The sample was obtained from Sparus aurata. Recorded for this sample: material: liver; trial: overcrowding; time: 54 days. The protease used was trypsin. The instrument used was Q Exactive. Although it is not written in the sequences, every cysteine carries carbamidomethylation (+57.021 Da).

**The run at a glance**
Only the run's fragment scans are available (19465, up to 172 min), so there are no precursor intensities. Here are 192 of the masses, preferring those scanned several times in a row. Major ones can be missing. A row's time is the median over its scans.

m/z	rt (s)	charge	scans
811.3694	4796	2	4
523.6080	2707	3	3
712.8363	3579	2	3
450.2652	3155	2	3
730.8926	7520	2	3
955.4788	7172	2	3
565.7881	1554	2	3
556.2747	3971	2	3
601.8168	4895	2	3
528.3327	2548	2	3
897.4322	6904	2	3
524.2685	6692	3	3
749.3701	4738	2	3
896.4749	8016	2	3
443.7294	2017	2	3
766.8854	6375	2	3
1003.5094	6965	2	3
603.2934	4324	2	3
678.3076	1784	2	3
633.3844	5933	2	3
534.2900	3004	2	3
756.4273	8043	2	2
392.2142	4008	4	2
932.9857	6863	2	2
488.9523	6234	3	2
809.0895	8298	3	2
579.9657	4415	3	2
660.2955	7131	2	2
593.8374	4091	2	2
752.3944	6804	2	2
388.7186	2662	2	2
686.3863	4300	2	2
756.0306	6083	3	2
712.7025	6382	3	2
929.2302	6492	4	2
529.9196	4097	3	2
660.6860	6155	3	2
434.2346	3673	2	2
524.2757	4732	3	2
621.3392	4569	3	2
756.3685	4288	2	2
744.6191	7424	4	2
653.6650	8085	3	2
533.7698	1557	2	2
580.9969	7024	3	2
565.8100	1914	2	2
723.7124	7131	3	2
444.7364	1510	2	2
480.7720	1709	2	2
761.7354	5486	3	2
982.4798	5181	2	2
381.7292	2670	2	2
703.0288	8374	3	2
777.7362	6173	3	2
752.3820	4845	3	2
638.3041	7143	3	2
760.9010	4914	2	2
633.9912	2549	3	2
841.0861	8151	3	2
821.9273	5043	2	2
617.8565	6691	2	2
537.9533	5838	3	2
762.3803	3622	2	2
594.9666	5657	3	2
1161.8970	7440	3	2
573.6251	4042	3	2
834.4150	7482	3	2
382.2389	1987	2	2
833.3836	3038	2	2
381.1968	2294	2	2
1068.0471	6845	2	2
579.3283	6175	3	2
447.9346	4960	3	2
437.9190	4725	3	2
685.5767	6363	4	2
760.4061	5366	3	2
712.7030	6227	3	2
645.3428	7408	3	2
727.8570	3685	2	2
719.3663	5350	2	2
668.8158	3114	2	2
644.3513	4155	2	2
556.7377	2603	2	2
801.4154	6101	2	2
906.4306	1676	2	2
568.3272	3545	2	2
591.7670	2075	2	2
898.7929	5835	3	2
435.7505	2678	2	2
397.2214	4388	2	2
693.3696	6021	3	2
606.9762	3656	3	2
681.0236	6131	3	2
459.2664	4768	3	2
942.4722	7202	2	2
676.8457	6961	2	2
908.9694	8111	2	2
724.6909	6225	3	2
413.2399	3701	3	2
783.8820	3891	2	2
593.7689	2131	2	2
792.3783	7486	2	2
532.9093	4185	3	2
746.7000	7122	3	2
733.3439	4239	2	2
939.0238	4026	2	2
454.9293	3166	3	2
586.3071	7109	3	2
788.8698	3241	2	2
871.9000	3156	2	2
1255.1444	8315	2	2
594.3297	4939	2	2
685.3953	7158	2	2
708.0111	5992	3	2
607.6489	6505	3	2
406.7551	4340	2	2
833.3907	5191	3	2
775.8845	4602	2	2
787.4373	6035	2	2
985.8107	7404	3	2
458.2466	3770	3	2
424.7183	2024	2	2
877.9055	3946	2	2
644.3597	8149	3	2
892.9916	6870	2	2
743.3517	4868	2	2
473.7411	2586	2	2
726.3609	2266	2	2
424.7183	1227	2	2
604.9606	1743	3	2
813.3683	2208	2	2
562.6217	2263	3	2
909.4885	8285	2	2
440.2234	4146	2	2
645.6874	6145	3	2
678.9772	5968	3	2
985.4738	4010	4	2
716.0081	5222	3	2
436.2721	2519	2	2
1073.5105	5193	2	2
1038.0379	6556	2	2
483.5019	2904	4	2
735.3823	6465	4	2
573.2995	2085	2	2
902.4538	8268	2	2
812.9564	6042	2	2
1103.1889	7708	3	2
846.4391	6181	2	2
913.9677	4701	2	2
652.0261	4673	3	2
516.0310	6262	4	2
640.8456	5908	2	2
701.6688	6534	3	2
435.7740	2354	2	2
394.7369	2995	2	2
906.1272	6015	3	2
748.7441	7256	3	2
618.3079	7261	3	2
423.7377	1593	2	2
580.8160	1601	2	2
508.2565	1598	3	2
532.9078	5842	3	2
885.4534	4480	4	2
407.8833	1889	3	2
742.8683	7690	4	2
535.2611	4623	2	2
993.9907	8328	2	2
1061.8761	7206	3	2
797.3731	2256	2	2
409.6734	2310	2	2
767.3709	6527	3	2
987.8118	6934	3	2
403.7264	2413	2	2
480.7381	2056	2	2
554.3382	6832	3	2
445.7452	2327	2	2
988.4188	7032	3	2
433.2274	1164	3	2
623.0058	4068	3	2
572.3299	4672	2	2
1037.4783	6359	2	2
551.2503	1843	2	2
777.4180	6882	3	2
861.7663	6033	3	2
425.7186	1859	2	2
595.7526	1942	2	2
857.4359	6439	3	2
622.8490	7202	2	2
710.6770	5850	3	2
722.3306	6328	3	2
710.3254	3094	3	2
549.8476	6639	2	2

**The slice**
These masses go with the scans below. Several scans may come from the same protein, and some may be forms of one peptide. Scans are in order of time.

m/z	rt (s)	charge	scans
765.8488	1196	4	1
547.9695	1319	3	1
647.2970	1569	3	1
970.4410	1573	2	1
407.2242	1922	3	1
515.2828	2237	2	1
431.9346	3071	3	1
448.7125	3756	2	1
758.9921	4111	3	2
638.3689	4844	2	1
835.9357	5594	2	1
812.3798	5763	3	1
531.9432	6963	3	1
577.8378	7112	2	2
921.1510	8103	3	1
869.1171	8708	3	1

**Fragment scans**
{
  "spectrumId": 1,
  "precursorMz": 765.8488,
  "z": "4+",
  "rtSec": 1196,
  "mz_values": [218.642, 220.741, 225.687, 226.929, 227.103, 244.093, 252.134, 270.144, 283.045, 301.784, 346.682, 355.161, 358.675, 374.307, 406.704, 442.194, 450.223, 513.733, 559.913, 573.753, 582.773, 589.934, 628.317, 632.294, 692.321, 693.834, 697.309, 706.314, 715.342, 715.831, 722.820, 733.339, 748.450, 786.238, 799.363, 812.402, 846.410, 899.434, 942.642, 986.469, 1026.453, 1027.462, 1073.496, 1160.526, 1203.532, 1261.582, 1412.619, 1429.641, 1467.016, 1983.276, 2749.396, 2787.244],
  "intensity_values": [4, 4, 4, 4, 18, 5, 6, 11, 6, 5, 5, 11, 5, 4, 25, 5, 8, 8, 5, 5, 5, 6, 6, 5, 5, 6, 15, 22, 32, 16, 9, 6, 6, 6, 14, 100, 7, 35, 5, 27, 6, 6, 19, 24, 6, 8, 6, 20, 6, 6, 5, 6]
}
Matched peaks:
y5	628.317
y6	715.342
y7	812.402
y7^2	406.704
y8	899.434
y8^2	450.223
y9	986.469
y10	1073.496
y11	1160.526
y12	1261.582
y14	1429.641
y14-17	1412.619
internal PE	227.103
internal AN(+0.98)G	244.093
internal TPA-18	252.134
internal TPA	270.144
internal PEQ	355.161
internal PEQS	442.194
Sequence: MAPEQSQNRAN(+0.98)GASSTPATSSSSPSSQTHR
Match probability: 0.70
Other contenders: MAPEQSQN(+0.98)RANGASSTPATSSSSPSSQTHR, 0.10
Source protein: Perilipin (PLIN2, A0A671YVB0), if the peptide is right

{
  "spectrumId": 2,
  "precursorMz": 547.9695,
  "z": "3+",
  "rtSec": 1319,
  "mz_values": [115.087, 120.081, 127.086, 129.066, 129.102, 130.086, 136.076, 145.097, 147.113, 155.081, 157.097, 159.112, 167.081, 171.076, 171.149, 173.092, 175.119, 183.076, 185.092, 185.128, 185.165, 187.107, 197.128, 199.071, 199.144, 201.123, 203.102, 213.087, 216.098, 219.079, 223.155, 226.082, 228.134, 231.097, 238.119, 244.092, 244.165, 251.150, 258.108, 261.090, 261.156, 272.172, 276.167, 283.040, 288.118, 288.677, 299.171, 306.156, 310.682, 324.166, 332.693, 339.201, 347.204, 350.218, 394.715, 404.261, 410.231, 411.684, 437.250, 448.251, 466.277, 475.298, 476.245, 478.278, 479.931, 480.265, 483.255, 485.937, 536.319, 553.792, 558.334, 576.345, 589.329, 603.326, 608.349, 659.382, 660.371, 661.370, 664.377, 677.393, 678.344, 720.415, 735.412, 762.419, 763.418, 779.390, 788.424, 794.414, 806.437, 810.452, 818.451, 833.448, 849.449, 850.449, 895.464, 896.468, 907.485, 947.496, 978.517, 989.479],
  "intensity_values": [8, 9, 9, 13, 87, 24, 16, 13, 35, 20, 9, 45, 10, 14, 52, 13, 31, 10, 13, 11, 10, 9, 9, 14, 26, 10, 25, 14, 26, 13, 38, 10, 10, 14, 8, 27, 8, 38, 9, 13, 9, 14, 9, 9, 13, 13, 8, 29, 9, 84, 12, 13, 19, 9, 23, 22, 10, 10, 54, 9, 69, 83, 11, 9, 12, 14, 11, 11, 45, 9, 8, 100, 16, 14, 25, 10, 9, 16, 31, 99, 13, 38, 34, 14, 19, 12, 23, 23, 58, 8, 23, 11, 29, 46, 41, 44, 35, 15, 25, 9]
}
Matched peaks:
y1	147.113
y3	404.261
y4	475.298
y5	576.345
y5^2	288.677
y6	677.393
y6^2	339.201
y7	806.437
y8	907.485
y9	978.517
y10^2	553.792
y11^2	603.326
y13^3	485.937
b2	187.107
b3	324.166
b4	437.250
b5	536.319
b6	664.377
b6^2	332.693
b7	735.412
b9^2	483.255
y1-18	129.102
y1-17	130.086
y5-18	558.334
y6-18	659.382
y6-17	660.371
y7-18	788.424
y7-18^2	394.715
b3-18	306.156
b8-18	818.451
b9-18	947.496
a2	159.112
internal AT-28	145.097
internal AT-18	155.081
internal AT	173.092
internal TT-18	185.092
internal TT	203.102
internal TE-18	213.087
internal HI-28	223.155
internal VQ	228.134
internal TE	231.097
internal HI	251.150
internal VQA	299.171
internal VHI	350.218
internal HIVQ	478.278
Sequence: SVHIVQATETTATRK
Match probability: 0.99
Source protein: Clathrin interactor 1a (clint1a, A0A671Z374)

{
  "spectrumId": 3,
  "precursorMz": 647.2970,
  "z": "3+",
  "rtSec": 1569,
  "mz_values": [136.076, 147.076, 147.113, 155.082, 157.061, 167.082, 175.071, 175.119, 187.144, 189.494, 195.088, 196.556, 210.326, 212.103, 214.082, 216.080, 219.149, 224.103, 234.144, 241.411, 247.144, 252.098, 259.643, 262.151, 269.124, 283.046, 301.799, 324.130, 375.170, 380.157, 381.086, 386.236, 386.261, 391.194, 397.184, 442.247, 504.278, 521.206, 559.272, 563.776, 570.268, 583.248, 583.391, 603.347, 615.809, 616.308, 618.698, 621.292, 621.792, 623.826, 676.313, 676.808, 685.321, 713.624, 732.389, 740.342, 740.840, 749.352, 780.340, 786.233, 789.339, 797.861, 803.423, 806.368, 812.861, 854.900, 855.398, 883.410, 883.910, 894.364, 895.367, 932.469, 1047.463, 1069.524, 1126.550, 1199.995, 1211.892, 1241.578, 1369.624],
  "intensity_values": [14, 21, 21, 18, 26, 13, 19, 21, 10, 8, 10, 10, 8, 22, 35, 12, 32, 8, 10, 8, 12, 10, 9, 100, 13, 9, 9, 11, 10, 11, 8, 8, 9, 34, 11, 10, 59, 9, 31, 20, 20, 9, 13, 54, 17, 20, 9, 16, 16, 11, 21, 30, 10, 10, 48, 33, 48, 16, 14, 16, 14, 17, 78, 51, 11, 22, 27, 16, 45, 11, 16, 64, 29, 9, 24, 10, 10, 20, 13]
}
Matched peaks:
y1	175.119
y2	262.151
y3	391.194
y4	504.278
y5	603.347
y6	732.389
y7	803.423
y8	932.469
y9	1069.524
y10	1126.550
y10^2	563.776
y11	1241.578
y11^2	621.292
y12	1369.624
y12^2	685.321
y13^2	749.352
y14^2	806.368
y15^2	854.900
y15^3	570.268
y16^2	883.410
b2	175.071
y12-18^2	676.313
y12-17^2	676.808
y13-18^2	740.342
y13-17^2	740.840
y14-17^2	797.861
b2-18	157.061
b3-18	214.082
a2	147.076
internal GP	155.082
internal GH	195.088
internal PN	212.103
internal GPN	269.124
internal GHE	324.130
internal GPNQ	397.184
internal PNQQD	583.248
y11^2+i	621.792
y15^2+i	855.398
Sequence: SSGPNQQDGHEAEVIESR
Match probability: 0.99
Source protein: Perilipin (PLIN2, A0A671YVB0)

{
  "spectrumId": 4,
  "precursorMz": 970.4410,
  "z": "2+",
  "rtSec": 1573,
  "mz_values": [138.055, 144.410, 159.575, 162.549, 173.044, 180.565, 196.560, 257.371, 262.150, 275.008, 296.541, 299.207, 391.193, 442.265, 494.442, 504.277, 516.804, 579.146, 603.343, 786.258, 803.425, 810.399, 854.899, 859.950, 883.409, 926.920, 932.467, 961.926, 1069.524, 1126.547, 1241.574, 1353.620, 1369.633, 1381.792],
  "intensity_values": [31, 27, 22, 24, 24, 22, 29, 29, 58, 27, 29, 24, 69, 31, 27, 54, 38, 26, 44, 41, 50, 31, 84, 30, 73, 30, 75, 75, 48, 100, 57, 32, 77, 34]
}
The same neutral mass as scan 3, in a different charge state and at about the same time. The peaks in common include scan 3's y7, y8, y9, y10, y11, y12, y15^2 and y16^2.
Matched peaks:
y2	262.150
y3	391.193
y4	504.277
y5	603.343
y7	803.425
y8	932.467
y9	1069.524
y10	1126.547
y11	1241.574
y12	1369.633
y15^2	854.899
y16^2	883.409
y17^2	926.920
precursor-17^2	961.926
Sequence: SSGPNQQDGHEAEVIESR
Match probability: 0.99
Source protein: Perilipin (PLIN2, A0A671YVB0)

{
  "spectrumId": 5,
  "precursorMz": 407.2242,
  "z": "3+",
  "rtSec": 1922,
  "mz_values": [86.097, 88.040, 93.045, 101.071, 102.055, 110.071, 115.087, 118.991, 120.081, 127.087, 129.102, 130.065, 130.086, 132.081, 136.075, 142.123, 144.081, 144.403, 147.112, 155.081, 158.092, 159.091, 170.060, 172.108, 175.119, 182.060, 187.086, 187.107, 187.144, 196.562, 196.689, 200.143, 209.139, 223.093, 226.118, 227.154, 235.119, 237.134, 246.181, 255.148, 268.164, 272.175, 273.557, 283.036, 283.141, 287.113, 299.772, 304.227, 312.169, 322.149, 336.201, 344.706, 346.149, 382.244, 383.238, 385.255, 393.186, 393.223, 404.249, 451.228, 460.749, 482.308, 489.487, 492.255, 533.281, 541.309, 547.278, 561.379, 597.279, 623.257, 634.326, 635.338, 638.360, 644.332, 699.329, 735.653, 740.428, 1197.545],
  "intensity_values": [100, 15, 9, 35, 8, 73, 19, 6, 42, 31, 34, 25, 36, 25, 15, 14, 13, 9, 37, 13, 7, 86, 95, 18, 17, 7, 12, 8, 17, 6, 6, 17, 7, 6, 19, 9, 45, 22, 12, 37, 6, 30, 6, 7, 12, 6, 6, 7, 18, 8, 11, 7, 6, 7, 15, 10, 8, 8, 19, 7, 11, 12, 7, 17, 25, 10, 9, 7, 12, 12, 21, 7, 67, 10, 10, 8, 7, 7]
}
Matched peaks:
y1	147.112
y2	246.181
y4	404.249
y5	541.309
y6	638.360
y9^2	460.749
y1-18	129.102
y1-17	130.086
a2	272.175
internal LGP	268.164
internal GPQ	283.141
internal PHS	322.149
internal PHSA	393.186
internal PHSAV	492.255
immonium L/I	86.097
immonium Q	101.071
immonium H	110.071
immonium W	159.091
Sequence: WLGPQPHSAVK
Match probability: 0.99
Source protein: Glutathione S-transferase kappa (gstk1, A0A671WAQ9)

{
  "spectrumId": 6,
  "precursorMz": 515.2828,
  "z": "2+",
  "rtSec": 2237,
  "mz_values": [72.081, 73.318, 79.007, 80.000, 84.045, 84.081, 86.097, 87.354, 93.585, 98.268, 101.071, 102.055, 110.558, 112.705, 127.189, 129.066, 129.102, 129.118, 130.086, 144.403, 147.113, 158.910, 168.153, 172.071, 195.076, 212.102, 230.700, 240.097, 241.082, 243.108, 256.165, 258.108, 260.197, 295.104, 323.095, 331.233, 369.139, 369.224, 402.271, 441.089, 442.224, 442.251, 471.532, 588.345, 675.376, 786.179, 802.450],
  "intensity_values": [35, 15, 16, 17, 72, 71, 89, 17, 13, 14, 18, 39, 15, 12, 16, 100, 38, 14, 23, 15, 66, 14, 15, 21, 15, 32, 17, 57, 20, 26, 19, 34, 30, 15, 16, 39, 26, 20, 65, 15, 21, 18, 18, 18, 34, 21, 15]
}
Matched peaks:
y1	147.113
y2	260.197
y3	331.233
y4	402.271
b2	258.108
y1-18	129.102
y1-17	130.086
y8-17^2	442.251
b2-18	240.097
b2-17	241.082
b3-18	369.139
a1	102.055
internal LAA	256.165
immonium E-18	84.045
immonium K-17	84.081
immonium L/I	86.097
immonium Q	101.071
Sequence: EQEQLAALK
Match probability: 0.99
Source protein: ATPase inhibitor, mitochondrial (ATPIF1, A0A2D1CHA9)
Likely co-fragmented peptide: GGGALSAVAATR, charge 2, m/z 515.79; its peaks: b3 172.071, b4 243.108, y6 588.345, y7 675.376

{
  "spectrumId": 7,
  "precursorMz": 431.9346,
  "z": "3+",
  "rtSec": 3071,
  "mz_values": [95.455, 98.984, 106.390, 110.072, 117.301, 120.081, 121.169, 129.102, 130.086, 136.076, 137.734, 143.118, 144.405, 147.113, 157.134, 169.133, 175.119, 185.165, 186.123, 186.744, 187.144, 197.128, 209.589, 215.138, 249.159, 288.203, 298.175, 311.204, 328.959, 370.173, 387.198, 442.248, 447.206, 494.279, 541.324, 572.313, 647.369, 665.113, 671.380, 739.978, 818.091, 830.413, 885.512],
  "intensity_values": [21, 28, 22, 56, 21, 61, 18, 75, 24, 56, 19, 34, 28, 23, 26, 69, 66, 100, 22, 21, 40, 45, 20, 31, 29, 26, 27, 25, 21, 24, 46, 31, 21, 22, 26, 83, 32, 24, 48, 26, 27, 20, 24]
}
Matched peaks:
y1	175.119
y3	387.198
y5	572.313
y6	671.380
y8	885.512
y10^2	541.324
y3-17	370.173
a2	185.165
internal PVT	298.175
Sequence: IVPVTLVGKPDR
Match probability: 0.99
Source protein: SPRY domain containing 4 (SPRYD4, A0A671W126)

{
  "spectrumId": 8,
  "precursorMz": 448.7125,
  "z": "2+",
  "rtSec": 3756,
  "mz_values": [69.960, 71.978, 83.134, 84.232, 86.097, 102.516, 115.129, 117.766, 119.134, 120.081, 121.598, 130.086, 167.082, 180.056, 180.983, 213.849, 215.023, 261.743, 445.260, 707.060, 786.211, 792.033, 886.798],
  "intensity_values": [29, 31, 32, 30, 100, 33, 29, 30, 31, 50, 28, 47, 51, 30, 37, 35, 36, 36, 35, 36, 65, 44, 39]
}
Matched peaks: nothing assigned
Sequence: unassigned

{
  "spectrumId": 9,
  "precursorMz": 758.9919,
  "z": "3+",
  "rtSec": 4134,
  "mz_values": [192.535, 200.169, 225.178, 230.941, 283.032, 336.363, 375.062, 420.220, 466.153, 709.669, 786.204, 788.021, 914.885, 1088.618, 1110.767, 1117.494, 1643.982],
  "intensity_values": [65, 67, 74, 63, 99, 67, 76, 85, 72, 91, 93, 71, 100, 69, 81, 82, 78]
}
Matched peaks:
y9	1117.494
y15^2	914.885
Sequence: FTTPM(+15.99)GQTYDCCFSFAGLR
Match probability: 0.60
Source protein: N(6)-L-threonylcarbamoyladenine synthase (OSGEPL1, A0A671U830), if the peptide is right

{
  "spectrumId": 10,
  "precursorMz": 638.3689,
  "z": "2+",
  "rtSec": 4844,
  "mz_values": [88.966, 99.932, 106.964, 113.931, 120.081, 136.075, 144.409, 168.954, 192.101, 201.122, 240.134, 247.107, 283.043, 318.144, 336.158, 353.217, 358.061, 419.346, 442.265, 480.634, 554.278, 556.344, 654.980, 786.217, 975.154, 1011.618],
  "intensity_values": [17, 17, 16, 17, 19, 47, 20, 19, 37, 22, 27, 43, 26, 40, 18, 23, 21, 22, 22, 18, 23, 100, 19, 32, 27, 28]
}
Matched peaks:
y6	556.344
y11	1011.618
b3	336.158
y5-17	442.265
b2-18	247.107
b3-18	318.144
internal PAA	240.134
internal PAAL	353.217
immonium Y	136.075
Sequence: YTAVSVVPAALGK
Match probability: 0.90
Source protein: Prostamide/prostaglandin F synthase (prxl2b, A0A671W319)

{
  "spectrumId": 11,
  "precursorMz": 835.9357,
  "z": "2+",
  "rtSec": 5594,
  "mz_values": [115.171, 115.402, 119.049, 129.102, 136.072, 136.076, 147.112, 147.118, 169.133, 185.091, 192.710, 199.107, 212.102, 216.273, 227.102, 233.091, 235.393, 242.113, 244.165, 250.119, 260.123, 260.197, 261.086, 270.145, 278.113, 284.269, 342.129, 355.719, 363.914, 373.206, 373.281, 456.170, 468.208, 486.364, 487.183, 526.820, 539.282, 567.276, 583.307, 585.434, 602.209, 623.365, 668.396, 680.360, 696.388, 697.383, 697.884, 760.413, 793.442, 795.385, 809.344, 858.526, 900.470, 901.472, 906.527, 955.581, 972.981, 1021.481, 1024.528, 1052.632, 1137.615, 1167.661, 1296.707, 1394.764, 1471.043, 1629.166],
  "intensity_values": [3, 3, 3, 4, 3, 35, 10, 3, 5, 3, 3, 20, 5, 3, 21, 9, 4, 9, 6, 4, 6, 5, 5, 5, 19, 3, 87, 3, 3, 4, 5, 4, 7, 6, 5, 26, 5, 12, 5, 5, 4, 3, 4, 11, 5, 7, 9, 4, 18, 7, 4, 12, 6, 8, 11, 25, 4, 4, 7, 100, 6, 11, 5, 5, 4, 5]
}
Matched peaks:
y1	147.112
y2	260.197
y3	373.281
y4	486.364
y5	585.434
y8	858.526
y9	955.581
y10	1052.632
y10^2	526.820
y11	1167.661
y12	1296.707
y13^2	697.383
b2	278.113
y1-18	129.102
b2-17	261.086
b4-17	487.183
b5-17	602.209
a2	250.119
internal PE-28	199.107
internal NP	212.102
internal PE	227.102
internal PGS	242.113
internal PED	342.129
internal NPED	456.170
internal PPGSE	468.208
internal PPGSEV	567.276
internal PGSEVI	583.307
immonium Y	136.076
y13^2+i	697.884
Sequence: YNPEDPPGSEVILIK
Match probability: 0.99
Source protein: Paraoxonase (LOC115567495, A0A671TVX3)

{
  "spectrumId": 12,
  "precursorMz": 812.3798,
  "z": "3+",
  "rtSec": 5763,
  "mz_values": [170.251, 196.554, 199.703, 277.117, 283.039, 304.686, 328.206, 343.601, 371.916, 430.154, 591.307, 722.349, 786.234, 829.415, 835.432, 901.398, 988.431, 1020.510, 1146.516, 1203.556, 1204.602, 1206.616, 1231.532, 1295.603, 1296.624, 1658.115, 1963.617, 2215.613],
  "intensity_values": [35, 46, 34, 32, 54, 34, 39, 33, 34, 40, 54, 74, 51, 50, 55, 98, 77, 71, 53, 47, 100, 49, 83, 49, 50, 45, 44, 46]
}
Matched peaks:
y5	591.307
y6	722.349
y7	835.432
y9	1020.510
y11	1204.602
b8	901.398
b9	988.431
b11	1231.532
Sequence: VREATNDDSWGPSGQLMSEISR
Match probability: 0.90
Source protein: Clathrin interactor 1a (clint1a, A0A671Z374)

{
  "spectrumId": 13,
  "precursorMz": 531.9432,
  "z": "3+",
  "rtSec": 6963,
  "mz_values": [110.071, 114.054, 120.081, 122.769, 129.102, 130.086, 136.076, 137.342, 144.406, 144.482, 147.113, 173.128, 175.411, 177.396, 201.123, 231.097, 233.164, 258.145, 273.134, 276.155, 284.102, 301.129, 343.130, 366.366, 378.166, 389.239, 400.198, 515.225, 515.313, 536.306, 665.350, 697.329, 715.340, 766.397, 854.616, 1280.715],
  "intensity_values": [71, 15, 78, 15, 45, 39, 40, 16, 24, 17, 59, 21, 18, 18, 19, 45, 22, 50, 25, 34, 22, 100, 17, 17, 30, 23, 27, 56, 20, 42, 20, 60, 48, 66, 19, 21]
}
Matched peaks:
y1	147.113
y2	276.155
y3	389.239
y4	536.306
y5	665.350
y6	766.397
b2	301.129
b3	400.198
b4	515.225
b6	715.340
y1-18	129.102
y1-17	130.086
y2-18	258.145
b6-18	697.329
a2	273.134
internal LS-28	173.128
internal LS	201.123
internal TE	231.097
internal TEF	378.166
immonium H	110.071
immonium F	120.081
immonium Y	136.076
Sequence: YHVDLSLTEFIEK
Match probability: 0.99
Source protein: Lysine--tRNA ligase (KARS1, A0A671XL88)

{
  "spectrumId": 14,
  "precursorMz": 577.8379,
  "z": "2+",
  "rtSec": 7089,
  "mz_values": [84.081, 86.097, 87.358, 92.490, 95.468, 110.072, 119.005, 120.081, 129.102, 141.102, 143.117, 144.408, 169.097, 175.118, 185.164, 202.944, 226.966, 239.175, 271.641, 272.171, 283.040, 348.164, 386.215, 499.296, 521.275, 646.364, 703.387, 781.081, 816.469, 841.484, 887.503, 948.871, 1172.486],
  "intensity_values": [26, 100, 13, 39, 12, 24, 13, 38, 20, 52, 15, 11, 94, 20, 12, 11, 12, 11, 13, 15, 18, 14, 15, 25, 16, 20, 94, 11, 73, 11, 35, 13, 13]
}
Matched peaks:
y1	175.118
y2	272.171
y3	386.215
y4	499.296
y5	646.364
y6	703.387
y7	816.469
y8	887.503
a2	143.117
internal PA-28	141.102
internal PA	169.097
immonium L/I	86.097
immonium F	120.081
Sequence: GLPALGFLNPR
Match probability: 0.99
Source protein: Tripeptidyl-peptidase 1 (TPP1, A0A671XNG4)

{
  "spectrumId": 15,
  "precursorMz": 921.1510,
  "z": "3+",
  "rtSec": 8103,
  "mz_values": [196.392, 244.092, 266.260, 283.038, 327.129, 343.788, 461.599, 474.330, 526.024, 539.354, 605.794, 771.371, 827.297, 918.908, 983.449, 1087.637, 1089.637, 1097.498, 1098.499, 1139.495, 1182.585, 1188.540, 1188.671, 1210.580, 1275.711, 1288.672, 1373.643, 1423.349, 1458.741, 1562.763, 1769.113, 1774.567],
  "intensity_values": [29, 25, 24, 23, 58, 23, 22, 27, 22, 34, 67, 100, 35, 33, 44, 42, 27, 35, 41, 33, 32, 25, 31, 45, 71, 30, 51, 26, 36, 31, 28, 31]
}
Matched peaks:
y4	474.330
y11	1087.637
y12	1188.671
y13	1275.711
b8	771.371
b10	983.449
b11	1097.498
b12	1210.580
b12^2	605.794
b13	1373.643
a12	1182.585
internal NPD	327.129
b11+i	1098.499
Sequence: RDGGIASNPDNIYLSTGASDAIVTILK
Match probability: 0.90
Source protein: alanine transaminase (B6A7X7)

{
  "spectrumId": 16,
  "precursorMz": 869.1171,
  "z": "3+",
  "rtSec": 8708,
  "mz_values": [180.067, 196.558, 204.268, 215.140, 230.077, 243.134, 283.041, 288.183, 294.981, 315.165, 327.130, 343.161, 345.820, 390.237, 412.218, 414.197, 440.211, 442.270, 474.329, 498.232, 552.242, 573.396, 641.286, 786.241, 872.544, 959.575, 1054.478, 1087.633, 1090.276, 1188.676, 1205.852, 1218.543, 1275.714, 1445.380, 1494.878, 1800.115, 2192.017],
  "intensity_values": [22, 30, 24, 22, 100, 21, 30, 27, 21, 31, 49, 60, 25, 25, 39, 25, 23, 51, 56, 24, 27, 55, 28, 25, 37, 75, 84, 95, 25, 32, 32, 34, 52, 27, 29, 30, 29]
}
Against scan 15, this peptide measures about 156.10 Da lighter. The peaks in common include scan 15's y4, y11, y12 and y13. Shifted by that mass: scan 15's b12 to 1054.478 (b11 here).
Matched peaks:
y4	474.329
y5	573.396
y8	872.544
y9	959.575
y11	1087.633
y12	1188.676
y13	1275.714
b3	230.077
b4	343.161
b5	414.197
b11	1054.478
a4	315.165
internal TI	215.140
internal NPD	327.130
internal IYL	390.237
internal PDNI	440.211
Sequence: DGGIASNPDNIYLSTGASDAIVTILK
Match probability: 0.90
Source protein: alanine transaminase (B6A7X7)

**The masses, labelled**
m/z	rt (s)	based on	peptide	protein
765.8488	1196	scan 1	MAPEQSQNRAN(+0.98)GASSTPATSSSSPSSQTHR (uncertain)	PLIN2, if the peptide is right
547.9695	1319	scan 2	SVHIVQATETTATRK	clint1a
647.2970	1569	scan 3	SSGPNQQDGHEAEVIESR	PLIN2
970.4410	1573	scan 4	SSGPNQQDGHEAEVIESR	PLIN2
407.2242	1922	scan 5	WLGPQPHSAVK	gstk1
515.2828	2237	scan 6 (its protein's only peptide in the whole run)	EQEQLAALK	ATPIF1 (rests on one peptide)
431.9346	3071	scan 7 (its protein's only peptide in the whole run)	IVPVTLVGKPDR	SPRYD4 (rests on one peptide)
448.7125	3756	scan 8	unknown	-
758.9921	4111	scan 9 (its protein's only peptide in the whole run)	FTTPM(+15.99)GQTYDCCFSFAGLR (uncertain)	OSGEPL1, if the peptide is right (rests on one peptide)
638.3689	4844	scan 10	YTAVSVVPAALGK	prxl2b
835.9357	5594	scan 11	YNPEDPPGSEVILIK	Paraoxonase (A0A671TVX3)
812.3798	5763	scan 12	VREATNDDSWGPSGQLMSEISR	clint1a
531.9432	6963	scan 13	YHVDLSLTEFIEK	KARS1
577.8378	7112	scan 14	GLPALGFLNPR	TPP1
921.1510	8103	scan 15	RDGGIASNPDNIYLSTGASDAIVTILK	alanine transaminase (B6A7X7)
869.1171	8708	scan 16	DGGIASNPDNIYLSTGASDAIVTILK	alanine transaminase (B6A7X7)

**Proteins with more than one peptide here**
- Scans 2 and 12: 2 peptides of Clathrin interactor 1a (clint1a, A0A671Z374). These scans cover residues 28-49 and 264-278 of its 618 residues.
- Scans 15 and 16: 2 peptides of alanine transaminase (B6A7X7). These scans cover residues 161-187 of its 514 residues.